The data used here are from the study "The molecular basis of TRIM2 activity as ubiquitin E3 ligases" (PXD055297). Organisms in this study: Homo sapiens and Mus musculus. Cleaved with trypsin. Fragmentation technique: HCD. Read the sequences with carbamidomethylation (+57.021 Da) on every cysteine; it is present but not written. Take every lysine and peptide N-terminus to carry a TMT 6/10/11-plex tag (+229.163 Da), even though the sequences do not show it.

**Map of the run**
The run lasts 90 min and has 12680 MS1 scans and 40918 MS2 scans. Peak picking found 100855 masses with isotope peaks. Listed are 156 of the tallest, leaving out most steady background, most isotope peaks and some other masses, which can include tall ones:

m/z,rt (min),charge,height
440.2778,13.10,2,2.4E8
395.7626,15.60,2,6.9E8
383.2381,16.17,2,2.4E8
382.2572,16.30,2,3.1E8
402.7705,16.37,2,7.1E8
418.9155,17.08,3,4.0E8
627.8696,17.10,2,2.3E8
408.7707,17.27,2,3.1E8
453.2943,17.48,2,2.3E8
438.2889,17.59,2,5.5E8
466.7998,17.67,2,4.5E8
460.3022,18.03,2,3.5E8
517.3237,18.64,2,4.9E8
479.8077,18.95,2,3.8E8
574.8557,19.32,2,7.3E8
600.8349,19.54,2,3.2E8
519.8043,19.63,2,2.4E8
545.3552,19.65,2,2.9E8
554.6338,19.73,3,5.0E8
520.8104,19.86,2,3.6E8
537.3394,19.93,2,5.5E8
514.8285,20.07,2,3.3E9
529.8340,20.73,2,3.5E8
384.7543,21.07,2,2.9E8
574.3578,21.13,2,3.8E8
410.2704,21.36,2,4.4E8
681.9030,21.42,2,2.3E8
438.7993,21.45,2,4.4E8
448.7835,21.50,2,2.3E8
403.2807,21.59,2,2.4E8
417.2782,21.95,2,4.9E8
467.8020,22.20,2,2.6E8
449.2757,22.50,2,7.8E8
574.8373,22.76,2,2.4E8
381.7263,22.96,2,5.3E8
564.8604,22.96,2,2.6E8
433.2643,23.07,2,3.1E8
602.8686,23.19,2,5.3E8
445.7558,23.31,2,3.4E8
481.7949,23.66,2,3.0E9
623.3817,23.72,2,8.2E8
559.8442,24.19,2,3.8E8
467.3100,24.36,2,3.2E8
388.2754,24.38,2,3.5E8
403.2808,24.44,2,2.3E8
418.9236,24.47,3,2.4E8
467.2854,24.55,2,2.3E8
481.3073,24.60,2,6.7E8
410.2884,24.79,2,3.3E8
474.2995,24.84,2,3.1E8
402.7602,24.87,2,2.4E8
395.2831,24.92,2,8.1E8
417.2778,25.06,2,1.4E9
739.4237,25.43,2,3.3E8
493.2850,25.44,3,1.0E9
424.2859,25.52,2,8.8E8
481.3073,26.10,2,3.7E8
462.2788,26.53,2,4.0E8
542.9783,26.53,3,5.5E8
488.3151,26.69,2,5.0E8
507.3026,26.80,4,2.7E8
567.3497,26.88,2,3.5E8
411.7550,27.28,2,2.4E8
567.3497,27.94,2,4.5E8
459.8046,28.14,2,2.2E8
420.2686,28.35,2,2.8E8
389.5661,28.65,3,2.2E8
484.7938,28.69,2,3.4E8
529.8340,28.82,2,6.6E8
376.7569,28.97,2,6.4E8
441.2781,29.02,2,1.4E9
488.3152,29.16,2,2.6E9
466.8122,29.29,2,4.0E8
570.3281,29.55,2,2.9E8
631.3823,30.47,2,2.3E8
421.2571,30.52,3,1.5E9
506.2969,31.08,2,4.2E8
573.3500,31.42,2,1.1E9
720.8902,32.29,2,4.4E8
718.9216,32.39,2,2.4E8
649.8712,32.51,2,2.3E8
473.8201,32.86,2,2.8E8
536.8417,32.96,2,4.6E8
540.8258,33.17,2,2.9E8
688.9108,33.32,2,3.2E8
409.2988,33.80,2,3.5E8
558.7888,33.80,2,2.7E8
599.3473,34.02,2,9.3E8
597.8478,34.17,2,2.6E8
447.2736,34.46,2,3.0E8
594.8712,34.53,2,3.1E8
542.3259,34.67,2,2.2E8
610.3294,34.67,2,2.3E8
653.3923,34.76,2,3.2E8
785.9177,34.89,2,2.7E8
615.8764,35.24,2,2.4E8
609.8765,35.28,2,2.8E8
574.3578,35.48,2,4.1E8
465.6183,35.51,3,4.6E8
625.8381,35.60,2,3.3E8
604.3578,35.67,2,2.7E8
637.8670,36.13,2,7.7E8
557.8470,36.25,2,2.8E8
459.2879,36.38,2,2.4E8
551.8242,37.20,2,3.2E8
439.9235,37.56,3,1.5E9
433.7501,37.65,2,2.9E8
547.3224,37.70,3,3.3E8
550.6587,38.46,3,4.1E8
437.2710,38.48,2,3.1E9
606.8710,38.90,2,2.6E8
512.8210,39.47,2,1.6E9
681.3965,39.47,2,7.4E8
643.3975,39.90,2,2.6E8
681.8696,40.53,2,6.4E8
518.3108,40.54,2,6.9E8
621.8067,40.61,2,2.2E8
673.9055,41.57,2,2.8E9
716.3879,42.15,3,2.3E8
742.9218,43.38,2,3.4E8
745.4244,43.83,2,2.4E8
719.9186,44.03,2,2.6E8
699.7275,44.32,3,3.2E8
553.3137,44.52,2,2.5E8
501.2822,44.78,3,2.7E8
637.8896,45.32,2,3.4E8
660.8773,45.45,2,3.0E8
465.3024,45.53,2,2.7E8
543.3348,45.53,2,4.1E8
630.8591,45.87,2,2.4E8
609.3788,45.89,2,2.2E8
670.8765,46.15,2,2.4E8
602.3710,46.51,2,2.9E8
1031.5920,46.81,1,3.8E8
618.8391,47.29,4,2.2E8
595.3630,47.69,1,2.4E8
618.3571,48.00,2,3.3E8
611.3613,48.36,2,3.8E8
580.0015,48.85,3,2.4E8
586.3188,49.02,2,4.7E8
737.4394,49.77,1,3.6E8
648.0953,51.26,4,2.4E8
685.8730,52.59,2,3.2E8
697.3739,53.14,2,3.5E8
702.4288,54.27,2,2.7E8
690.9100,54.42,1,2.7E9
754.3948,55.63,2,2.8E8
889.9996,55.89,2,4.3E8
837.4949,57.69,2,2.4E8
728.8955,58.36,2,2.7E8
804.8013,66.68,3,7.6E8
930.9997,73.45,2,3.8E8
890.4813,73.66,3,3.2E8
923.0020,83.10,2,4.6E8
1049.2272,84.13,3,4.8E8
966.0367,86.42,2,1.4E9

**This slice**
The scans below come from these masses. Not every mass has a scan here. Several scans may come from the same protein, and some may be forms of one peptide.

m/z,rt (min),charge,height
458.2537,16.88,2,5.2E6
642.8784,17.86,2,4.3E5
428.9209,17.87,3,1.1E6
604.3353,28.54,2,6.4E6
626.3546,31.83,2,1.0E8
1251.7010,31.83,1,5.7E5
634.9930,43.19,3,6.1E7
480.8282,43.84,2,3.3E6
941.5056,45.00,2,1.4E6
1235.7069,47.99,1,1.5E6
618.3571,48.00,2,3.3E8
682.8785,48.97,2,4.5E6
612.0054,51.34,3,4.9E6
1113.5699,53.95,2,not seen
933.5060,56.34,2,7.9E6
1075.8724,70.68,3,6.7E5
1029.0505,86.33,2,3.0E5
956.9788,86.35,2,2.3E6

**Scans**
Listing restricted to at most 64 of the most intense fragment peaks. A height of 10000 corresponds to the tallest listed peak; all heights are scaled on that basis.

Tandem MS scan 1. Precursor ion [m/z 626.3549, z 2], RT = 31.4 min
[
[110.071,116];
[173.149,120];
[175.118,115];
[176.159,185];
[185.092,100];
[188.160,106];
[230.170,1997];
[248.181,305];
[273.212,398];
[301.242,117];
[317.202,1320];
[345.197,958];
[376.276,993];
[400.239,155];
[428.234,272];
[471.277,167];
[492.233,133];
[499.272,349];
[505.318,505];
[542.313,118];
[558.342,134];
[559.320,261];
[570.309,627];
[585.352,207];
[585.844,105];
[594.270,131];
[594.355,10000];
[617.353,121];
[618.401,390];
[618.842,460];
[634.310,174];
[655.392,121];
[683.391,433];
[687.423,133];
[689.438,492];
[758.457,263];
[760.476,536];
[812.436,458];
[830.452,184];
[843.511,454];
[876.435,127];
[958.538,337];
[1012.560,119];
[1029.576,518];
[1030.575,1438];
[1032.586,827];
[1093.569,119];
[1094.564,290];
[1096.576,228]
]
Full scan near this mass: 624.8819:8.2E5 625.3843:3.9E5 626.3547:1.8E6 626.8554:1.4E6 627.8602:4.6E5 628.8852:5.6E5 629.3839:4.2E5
Labelled peaks:
mz,ion
230.170,whole tag
317.202,a1
345.197,b1
376.276,y1
428.234,b2-CH4SO
492.233,b2
499.272,b3-CH4SO
505.318,y2
570.309,b4-CH4SO
594.355,precursor-CH4SO²⁺
617.353,precursor-H2O²⁺
618.401,y3
634.310,b4
683.391,b5-CH4SO
689.438,y4
760.476,y5
812.436,b6-CH4SO
843.511,y6-CH4SO
876.435,b6
Proposed sequence: DM(ox)AALEK
Estimated probability: 99%

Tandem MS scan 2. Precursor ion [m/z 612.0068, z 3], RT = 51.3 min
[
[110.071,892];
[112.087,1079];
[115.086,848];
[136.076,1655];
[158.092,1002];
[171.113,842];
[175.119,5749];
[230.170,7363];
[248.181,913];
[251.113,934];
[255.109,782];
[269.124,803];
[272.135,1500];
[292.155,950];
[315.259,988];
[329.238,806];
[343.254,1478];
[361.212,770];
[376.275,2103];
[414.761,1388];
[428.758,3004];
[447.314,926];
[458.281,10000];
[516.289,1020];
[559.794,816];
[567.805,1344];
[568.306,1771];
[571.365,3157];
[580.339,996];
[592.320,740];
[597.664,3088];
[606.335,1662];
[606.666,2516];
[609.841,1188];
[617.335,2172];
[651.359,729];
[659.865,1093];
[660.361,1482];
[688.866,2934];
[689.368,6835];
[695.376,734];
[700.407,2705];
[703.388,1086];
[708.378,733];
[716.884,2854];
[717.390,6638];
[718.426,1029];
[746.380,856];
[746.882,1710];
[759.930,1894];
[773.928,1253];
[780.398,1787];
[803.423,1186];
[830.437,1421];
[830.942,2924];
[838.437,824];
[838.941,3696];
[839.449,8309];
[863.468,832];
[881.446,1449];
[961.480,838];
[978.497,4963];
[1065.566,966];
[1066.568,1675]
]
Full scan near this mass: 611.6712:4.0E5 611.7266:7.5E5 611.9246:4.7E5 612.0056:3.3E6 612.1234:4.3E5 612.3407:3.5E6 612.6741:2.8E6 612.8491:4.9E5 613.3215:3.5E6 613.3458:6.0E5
Labelled peaks:
mz,ion
112.087,immonium R-NH3
136.076,immonium Y
158.092,y1-NH3
175.119,y1
230.170,whole tag
272.135,y2-NH3
315.259,a1
343.254,b1
428.758,b5²⁺
458.281,b2
516.289,y4
567.805,y9²⁺
568.306,y9²⁺ M+1
571.365,b3
606.335,precursor-NH3³⁺
606.666,precursor-NH3³⁺ M+1
617.335,y5
659.865,b9²⁺
660.361,b9²⁺ M+1
688.866,y11²⁺
700.407,b4
716.884,b10²⁺
746.380,y12²⁺
780.398,y6
881.446,y7
961.480,y8-NH3
978.497,y8
Proposed sequence: LDIERPTYTNLNR
Estimated probability: 99%

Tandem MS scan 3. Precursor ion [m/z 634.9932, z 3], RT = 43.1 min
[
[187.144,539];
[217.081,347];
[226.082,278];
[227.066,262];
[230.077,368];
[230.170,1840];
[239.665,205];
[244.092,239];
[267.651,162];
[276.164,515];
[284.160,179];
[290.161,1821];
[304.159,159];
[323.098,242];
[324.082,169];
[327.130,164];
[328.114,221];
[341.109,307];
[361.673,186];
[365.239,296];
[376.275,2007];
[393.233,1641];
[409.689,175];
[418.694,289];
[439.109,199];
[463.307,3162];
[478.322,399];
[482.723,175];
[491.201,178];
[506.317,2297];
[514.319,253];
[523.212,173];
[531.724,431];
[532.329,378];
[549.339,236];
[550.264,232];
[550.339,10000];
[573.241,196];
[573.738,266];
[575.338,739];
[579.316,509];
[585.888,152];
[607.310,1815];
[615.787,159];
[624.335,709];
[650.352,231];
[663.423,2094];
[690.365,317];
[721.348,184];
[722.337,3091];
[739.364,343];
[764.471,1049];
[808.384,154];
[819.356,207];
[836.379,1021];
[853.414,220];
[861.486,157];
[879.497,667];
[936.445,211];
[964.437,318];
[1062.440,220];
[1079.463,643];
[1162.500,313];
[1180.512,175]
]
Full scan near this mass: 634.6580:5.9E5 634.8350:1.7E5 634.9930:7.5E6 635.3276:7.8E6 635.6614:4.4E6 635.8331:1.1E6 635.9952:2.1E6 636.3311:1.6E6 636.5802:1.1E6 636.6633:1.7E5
Labelled peaks: none made
Proposed sequence: not identified

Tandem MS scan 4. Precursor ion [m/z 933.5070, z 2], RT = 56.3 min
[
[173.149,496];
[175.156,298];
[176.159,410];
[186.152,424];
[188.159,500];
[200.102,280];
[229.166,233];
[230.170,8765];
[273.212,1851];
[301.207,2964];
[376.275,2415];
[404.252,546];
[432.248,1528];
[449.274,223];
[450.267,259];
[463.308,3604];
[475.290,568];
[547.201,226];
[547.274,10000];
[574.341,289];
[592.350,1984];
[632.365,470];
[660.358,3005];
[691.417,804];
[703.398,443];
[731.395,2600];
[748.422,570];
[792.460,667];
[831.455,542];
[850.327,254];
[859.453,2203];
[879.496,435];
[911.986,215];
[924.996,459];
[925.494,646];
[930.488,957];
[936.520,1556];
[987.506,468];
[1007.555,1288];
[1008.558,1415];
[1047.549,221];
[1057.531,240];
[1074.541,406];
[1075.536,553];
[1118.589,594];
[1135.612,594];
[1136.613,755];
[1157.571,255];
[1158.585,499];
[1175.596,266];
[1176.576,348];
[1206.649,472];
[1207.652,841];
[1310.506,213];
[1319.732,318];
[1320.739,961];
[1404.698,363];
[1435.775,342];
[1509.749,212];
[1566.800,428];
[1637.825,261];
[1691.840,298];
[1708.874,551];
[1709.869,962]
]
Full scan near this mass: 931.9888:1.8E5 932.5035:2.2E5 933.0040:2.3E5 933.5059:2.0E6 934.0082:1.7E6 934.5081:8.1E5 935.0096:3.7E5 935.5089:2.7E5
Labelled peaks:
mz,ion
200.102,AQ internal
230.170,whole tag
273.212,a1
301.207,b1
376.275,y1
404.252,a2
432.248,b2
463.308,y2
547.274,b3
574.341,y3-H2O
592.350,y3
632.365,a4
660.358,b4
691.417,y4
703.398,a5
731.395,b5
792.460,y5
831.455,a6
859.453,b6
879.496,y6
924.996,precursor-NH3²⁺
925.494,precursor-NH3²⁺ M+1
930.488,b7
936.520,y7
987.506,b8
1007.555,y8
1008.558,y8 M+1
1074.541,b9
1118.589,y9-NH3
1135.612,y9
1136.613,y9 M+1
1157.571,b10-H2O
1175.596,b10
1206.649,y10
1319.732,y11
Proposed sequence: AMDLAQAGSTVESK
Estimated probability: 99%

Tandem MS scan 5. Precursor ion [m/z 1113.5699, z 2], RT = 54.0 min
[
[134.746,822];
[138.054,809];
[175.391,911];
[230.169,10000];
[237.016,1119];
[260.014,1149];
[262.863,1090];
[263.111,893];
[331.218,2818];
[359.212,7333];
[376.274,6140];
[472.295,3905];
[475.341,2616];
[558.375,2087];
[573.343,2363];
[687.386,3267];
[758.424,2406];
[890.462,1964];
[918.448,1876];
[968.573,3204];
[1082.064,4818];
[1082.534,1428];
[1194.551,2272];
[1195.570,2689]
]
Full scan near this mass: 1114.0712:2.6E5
Labelled peaks:
mz,ion
230.169,whole tag
331.218,a1
359.212,b1
376.274,y1
472.295,b2
475.341,y2
558.375,y3-CH4SO
573.343,b3
687.386,b4
758.424,b5
890.462,a6
918.448,b6
968.573,y7-CH4SO
1194.551,b8
Proposed sequence: EITNACFEPANQM(ox)VK
Estimated probability: 95%

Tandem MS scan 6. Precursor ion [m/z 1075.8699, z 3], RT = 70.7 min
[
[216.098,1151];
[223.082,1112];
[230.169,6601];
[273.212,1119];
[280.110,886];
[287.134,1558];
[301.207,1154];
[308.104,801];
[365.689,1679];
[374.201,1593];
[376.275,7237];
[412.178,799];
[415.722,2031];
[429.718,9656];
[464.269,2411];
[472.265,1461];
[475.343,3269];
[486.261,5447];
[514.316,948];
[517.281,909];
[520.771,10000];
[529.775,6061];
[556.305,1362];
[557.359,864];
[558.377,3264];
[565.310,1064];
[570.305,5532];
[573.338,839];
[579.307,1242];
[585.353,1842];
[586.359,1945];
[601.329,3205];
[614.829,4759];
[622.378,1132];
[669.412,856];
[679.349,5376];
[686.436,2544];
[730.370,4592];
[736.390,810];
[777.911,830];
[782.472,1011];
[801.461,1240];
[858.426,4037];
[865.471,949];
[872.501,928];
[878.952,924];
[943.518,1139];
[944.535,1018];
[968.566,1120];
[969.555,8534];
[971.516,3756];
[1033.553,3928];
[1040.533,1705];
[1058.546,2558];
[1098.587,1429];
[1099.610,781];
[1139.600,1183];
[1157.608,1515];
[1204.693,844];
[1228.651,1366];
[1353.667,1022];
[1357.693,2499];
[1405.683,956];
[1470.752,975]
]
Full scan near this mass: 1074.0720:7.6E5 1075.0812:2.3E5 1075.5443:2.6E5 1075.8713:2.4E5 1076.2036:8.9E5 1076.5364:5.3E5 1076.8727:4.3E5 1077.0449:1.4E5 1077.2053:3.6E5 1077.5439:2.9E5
Labelled peaks:
mz,ion
216.098,TN internal
230.169,whole tag
273.212,a1
280.110,CF-CO internal
287.134,TNA internal
301.207,b1
308.104,CF internal
365.689,b4²⁺
376.275,y1
429.718,b5²⁺
464.269,b2
475.343,y2
486.261,b6²⁺
517.281,y7²⁺
520.771,b7-H2O²⁺
529.775,b7²⁺
558.377,y3-CH4SO
570.305,b8-H2O²⁺
573.338,a3
579.307,b8²⁺
601.329,b3
614.829,b9²⁺
622.378,y3
679.349,b10²⁺
686.436,y4-CH4SO
730.370,b4
801.461,y5-CH4SO
858.426,b5
865.471,y5
872.501,y6-CH4SO
878.952,b14²⁺
943.518,a6
969.555,y7-CH4SO
971.516,b6
1033.553,y7
1040.533,b7-H2O
1058.546,b7
1139.600,b8-H2O
1157.608,b8
1228.651,b9
1357.693,b10
Proposed sequence: AYHEQLSVAEITNACFEPAN(deam)QM(ox)VK
Estimated probability: 65%
Also possible: AYHEQLSVAEITNACFEPANQ(deam)M(ox)VK (30%)

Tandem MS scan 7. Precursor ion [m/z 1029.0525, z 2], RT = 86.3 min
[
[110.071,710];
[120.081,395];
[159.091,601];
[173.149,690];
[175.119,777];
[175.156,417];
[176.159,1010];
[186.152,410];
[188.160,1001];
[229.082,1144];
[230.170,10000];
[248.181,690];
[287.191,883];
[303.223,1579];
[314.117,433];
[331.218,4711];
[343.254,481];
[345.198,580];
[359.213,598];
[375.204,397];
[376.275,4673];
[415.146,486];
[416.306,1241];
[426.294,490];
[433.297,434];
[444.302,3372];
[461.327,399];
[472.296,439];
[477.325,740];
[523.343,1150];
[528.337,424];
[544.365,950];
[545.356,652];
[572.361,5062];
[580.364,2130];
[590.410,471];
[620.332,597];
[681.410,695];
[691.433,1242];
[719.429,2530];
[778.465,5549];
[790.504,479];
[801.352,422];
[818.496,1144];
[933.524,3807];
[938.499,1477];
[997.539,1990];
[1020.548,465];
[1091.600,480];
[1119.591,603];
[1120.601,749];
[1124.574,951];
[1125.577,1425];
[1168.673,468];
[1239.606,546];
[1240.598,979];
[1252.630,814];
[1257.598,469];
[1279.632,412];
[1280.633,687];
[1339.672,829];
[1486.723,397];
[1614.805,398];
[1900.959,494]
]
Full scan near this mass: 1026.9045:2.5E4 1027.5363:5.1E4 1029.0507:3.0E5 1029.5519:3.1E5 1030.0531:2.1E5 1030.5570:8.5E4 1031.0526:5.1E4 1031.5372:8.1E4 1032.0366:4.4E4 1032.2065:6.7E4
Labelled peaks:
mz,ion
120.081,immonium F
159.091,immonium W
230.170,whole tag
303.223,a1
331.218,b1
375.204,QFV internal
376.275,y1
416.306,a2
426.294,b2-H2O
444.302,b2
523.343,y2
544.365,a3
572.361,b3
580.364,y3
681.410,y4
691.433,a4
719.429,b4
778.465,y5
790.504,a5
818.496,b5
933.524,b6
938.499,y6
1124.574,y7
1239.606,y8
1279.632,b8
Proposed sequence: TIQFVDWCPTGFK
Estimated probability: 99%

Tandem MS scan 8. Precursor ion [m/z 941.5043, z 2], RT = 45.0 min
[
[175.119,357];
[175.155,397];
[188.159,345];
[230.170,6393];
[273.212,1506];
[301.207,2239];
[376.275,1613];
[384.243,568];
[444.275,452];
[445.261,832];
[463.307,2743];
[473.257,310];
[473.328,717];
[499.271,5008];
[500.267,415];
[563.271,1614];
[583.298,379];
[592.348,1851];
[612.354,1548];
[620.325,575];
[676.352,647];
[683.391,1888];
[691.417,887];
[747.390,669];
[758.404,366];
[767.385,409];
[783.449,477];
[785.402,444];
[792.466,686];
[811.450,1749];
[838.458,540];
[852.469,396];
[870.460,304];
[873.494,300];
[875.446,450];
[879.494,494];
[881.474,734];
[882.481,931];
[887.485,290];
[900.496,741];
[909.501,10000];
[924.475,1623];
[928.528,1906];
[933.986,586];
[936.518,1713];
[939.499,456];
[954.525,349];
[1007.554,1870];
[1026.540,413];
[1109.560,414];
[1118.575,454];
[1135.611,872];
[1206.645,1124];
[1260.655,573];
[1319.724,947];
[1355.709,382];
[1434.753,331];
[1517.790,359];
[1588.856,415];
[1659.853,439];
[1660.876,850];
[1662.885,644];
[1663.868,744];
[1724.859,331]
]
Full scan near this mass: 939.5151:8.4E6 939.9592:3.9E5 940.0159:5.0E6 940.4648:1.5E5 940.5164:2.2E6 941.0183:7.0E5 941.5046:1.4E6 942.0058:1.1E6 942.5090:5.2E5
Against scan 4, the neutral mass is about 15.99 Da heavier. Shared peaks include scan 4's y4, y5, y6, y7, y8, y9, y10 and y11. Shifted by that mass: that scan's b3 to 563.271, b4 to 676.352, b5 to 747.390, b6 to 875.446.
Labelled peaks:
mz,ion
230.170,whole tag
273.212,a1
301.207,b1
376.275,y1
384.243,b2-CH4SO
463.307,y2
499.271,b3-CH4SO
563.271,b3
592.348,y3
612.354,b4-CH4SO
676.352,b4
683.391,b5-CH4SO
691.417,y4
747.390,b5
792.466,y5
811.450,b6-CH4SO
875.446,b6
879.494,y6
882.481,b7-CH4SO
909.501,precursor-CH4SO²⁺
936.518,y7
1007.554,y8
1026.540,b9-CH4SO
1118.575,y9-NH3
1135.611,y9
1206.645,y10
1319.724,y11
1434.753,y12
1517.790,y13-CH4SO
Proposed sequence: AM(ox)DLAQAGSTVESK
Estimated probability: 99%

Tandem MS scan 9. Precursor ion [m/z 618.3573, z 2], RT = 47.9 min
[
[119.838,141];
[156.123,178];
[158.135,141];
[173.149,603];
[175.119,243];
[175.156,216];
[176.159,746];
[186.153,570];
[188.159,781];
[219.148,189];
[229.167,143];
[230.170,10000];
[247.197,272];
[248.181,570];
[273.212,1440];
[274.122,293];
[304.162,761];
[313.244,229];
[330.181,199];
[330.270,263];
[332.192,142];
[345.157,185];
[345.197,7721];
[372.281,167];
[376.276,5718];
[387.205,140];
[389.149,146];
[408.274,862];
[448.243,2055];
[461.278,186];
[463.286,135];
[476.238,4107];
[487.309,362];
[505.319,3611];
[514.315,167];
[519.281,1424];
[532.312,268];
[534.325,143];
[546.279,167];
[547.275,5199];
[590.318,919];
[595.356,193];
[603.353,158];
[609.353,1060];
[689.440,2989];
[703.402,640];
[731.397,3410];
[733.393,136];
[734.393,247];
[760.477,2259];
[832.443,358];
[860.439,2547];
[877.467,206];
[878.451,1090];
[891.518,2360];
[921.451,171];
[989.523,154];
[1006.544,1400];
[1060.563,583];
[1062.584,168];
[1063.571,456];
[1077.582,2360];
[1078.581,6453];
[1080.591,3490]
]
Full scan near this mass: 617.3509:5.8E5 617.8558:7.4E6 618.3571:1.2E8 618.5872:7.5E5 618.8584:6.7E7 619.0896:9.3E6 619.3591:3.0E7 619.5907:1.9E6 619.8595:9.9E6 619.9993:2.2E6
Compared with scan 1, this peptide measures about 16.00 Da lighter. Shared peaks include that scan's b1, y1, y2, y4 and y5. Moved by the same mass: that scan's b2 to 476.238, b6 to 860.439.
Labelled peaks:
mz,ion
230.170,whole tag
274.122,MAA internal
345.197,b1
376.276,y1
387.205,MAAL internal
448.243,a2
476.238,b2
487.309,y2-H2O
505.319,y2
519.281,a3
547.275,b3
609.353,precursor-H2O²⁺
689.440,y4
703.402,a5
731.397,b5
760.477,y5
832.443,a6
860.439,b6
891.518,y6
Proposed sequence: DMAALEK
Estimated probability: 95%

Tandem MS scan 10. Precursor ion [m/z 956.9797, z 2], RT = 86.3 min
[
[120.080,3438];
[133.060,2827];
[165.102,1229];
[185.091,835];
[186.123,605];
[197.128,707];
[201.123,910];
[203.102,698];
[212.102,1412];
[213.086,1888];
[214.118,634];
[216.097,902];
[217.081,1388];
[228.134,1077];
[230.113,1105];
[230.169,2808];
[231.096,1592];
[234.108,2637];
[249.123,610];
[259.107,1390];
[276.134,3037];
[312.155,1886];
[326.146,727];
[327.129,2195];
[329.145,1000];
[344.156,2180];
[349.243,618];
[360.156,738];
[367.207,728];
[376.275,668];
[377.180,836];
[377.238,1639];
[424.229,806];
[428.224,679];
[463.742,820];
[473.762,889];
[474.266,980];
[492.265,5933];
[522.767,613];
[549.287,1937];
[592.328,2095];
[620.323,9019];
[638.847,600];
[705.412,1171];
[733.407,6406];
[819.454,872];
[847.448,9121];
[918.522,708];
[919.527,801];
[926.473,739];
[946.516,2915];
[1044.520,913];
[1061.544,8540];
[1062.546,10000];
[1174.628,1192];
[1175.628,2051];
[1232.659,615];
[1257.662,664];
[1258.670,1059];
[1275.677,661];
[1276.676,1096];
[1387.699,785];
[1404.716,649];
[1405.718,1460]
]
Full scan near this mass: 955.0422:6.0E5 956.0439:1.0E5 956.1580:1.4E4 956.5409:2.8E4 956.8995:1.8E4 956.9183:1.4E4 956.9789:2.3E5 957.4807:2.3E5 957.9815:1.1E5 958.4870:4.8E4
Labelled peaks:
mz,ion
120.080,immonium F
133.060,y1
186.123,NV-CO internal
203.102,TE-CO internal
212.102,QT-H2O internal
213.086,TE-H2O internal
214.118,NV internal
216.097,y2-H2O
217.081,y2-NH3
228.134,LN internal
230.113,QT internal
230.169,whole tag
231.096,TE internal
234.108,y2
276.134,FQ internal
329.145,NVD internal
344.156,y3-H2O
349.243,a1
377.180,FQT internal
377.238,b1
492.265,b2
549.287,b3
592.328,a4
620.323,b4
705.412,a5
733.407,b5
819.454,a6
847.448,b6
918.522,a7
919.527,a7 M+1
946.516,b7
1044.520,b8-NH3
1061.544,b8
1062.546,b8 M+1
1174.628,b9
1257.662,b10-H2O
1275.677,b10
1387.699,b11-NH3
1404.716,b11
Proposed sequence: FDGALNVDLTEFQTN
Estimated probability: 99%

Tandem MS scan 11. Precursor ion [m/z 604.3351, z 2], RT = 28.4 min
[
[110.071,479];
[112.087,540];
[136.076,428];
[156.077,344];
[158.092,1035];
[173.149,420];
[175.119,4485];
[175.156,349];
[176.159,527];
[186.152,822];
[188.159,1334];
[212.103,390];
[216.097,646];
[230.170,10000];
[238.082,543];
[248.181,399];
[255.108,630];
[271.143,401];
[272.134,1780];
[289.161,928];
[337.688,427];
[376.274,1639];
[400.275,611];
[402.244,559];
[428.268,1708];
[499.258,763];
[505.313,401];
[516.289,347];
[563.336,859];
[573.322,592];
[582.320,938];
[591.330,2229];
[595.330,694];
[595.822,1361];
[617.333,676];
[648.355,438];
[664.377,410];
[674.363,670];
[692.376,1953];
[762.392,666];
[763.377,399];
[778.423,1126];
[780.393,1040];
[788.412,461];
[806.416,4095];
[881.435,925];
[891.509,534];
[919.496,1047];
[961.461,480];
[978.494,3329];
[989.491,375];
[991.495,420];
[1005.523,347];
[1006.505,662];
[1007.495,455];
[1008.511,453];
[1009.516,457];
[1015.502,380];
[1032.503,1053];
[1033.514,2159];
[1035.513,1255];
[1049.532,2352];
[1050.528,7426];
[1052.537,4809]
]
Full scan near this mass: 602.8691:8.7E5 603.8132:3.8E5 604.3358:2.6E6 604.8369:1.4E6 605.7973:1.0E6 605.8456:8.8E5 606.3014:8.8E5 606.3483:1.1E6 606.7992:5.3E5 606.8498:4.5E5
Relative to scan 2, this peptide measures about 626.34 Da lighter. Recurring here: scan 2's y1, y4, y5, y6 and y7.
Labelled peaks:
mz,ion
112.087,immonium R-NH3
136.076,immonium Y
158.092,y1-NH3
175.119,y1
230.170,whole tag
272.134,y2-NH3
289.161,y2
400.275,a2
402.244,y3
428.268,b2
499.258,y4-NH3
516.289,y4
563.336,a3
573.322,b3-H2O
591.330,b3
595.330,precursor-H2O²⁺
595.822,precursor-NH3²⁺
617.333,y5
674.363,b4-H2O
692.376,b4
762.392,y6-H2O
763.377,y6-NH3
778.423,a5
780.393,y6
788.412,b5-H2O
806.416,b5
881.435,y7
891.509,a6
919.496,b6
Proposed sequence: PTYTNLNR
Estimated probability: 99%

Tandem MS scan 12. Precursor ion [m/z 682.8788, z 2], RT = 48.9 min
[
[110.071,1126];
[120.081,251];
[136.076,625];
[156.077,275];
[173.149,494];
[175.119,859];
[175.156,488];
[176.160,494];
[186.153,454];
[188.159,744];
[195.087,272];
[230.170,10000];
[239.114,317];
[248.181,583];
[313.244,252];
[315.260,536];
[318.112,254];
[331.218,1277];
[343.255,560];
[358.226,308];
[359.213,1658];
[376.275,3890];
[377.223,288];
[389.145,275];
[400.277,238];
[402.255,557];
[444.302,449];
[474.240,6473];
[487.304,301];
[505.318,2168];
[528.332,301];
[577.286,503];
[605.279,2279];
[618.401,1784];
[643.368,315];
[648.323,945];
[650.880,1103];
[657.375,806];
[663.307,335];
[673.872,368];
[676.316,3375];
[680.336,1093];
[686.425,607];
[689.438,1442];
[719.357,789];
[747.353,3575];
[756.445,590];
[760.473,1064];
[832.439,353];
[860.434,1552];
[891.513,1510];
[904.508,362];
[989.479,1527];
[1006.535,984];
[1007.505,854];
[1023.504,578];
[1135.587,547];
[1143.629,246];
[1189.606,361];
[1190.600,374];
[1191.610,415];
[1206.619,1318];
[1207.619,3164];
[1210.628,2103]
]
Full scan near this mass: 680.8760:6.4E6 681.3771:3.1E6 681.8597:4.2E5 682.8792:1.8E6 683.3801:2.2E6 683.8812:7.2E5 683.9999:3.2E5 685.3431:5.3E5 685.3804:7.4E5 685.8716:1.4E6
Against scan 9, the neutral mass is about 129.04 Da heavier. Shared peaks include that scan's y1, y2, y4, y5 and y6. Moved by the same mass: scan 9's b1 to 474.240 (b2 here), b2 to 605.279 (b3 here), b3 to 676.316 (b4 here), b5 to 860.434 (b6 here), b6 to 989.479 (b7 here).
Labelled peaks:
mz,ion
230.170,whole tag
318.112,DMA internal
331.218,a1
359.213,b1
376.275,y1
389.145,DMAA internal
474.240,b2
487.304,y2-H2O
505.318,y2
577.286,a3
605.279,b3
618.401,y3
648.323,a4
673.872,precursor-H2O²⁺
676.316,b4
689.438,y4
719.357,a5
747.353,b5
760.473,y5
832.439,a6
860.434,b6
891.513,y6
989.479,b7
1006.535,y7
Proposed sequence: EDMAALEK
Estimated probability: 99%

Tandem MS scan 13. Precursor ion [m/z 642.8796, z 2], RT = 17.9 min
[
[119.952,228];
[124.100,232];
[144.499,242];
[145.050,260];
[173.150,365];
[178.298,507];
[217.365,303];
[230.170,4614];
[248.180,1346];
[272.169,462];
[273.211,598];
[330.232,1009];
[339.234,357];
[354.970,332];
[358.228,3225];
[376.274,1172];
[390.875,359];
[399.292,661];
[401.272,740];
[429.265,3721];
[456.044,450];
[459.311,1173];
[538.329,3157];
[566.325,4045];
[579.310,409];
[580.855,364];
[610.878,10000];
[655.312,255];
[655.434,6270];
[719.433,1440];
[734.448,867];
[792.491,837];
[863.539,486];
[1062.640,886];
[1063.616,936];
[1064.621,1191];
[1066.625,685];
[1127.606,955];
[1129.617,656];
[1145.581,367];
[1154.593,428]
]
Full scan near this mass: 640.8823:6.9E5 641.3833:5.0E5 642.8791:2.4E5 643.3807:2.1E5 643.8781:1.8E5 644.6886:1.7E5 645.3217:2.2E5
Labelled peaks:
mz,ion
230.170,whole tag
330.232,a1
358.228,b1
376.274,y1
401.272,a2
429.265,b2
459.311,y2-CH4SO
538.329,a3
566.325,b3
610.878,precursor-CH4SO²⁺
655.434,y4-CH4SO
719.433,y4
792.491,y5-CH4SO
Proposed sequence: QAHPVM(ox)K
Estimated probability: 90%

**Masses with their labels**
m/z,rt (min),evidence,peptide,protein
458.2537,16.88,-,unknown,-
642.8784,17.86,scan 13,QAHPVM(ox)K,Rrp12
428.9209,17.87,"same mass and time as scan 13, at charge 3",QAHPVM(ox)K,Rrp12
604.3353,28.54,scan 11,PTYTNLNR,Tuba1a (or a close relative)
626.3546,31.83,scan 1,DM(ox)AALEK,Tuba1a (or a close relative)
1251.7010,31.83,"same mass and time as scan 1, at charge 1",DM(ox)AALEK,Tuba1a (or a close relative)
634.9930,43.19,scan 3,unknown,-
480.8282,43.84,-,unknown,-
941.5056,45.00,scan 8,AM(ox)DLAQAGSTVESK,Rrp12
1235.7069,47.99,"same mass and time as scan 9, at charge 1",DMAALEK,Tuba1a (or a close relative)
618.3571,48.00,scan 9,DMAALEK,Tuba1a (or a close relative)
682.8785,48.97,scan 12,EDMAALEK,Tuba1a (or a close relative)
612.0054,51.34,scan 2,LDIERPTYTNLNR,Tuba1a (or a close relative)
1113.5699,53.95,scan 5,EITNACFEPANQM(ox)VK,Tuba1a (or a close relative)
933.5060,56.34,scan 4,AMDLAQAGSTVESK,Rrp12
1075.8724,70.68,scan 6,AYHEQLSVAEITNACFEPAN(deam)QM(ox)VK (site uncertain),Tuba1a (or a close relative)
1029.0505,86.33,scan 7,TIQFVDWCPTGFK,Tuba1a (or a close relative)
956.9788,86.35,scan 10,FDGALNVDLTEFQTN,Tuba1a (or a close relative)

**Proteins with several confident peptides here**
- Scans 1, 2, 5, 6, 7, 9, 10, 11 and 12: 8 peptides of Tubulin alpha-1A chain (Tuba1a, P68369). These scans cover residues 217-229, 244-258, 281-304, 340-352 and 423-430 of its 451 residues. Each could also come from a close relative.
- Scans 4, 8 and 13: 2 peptides of RRP12-like protein (Rrp12, Q6P5B0). These scans cover residues 505-511 and 601-614 of its 1295 residues.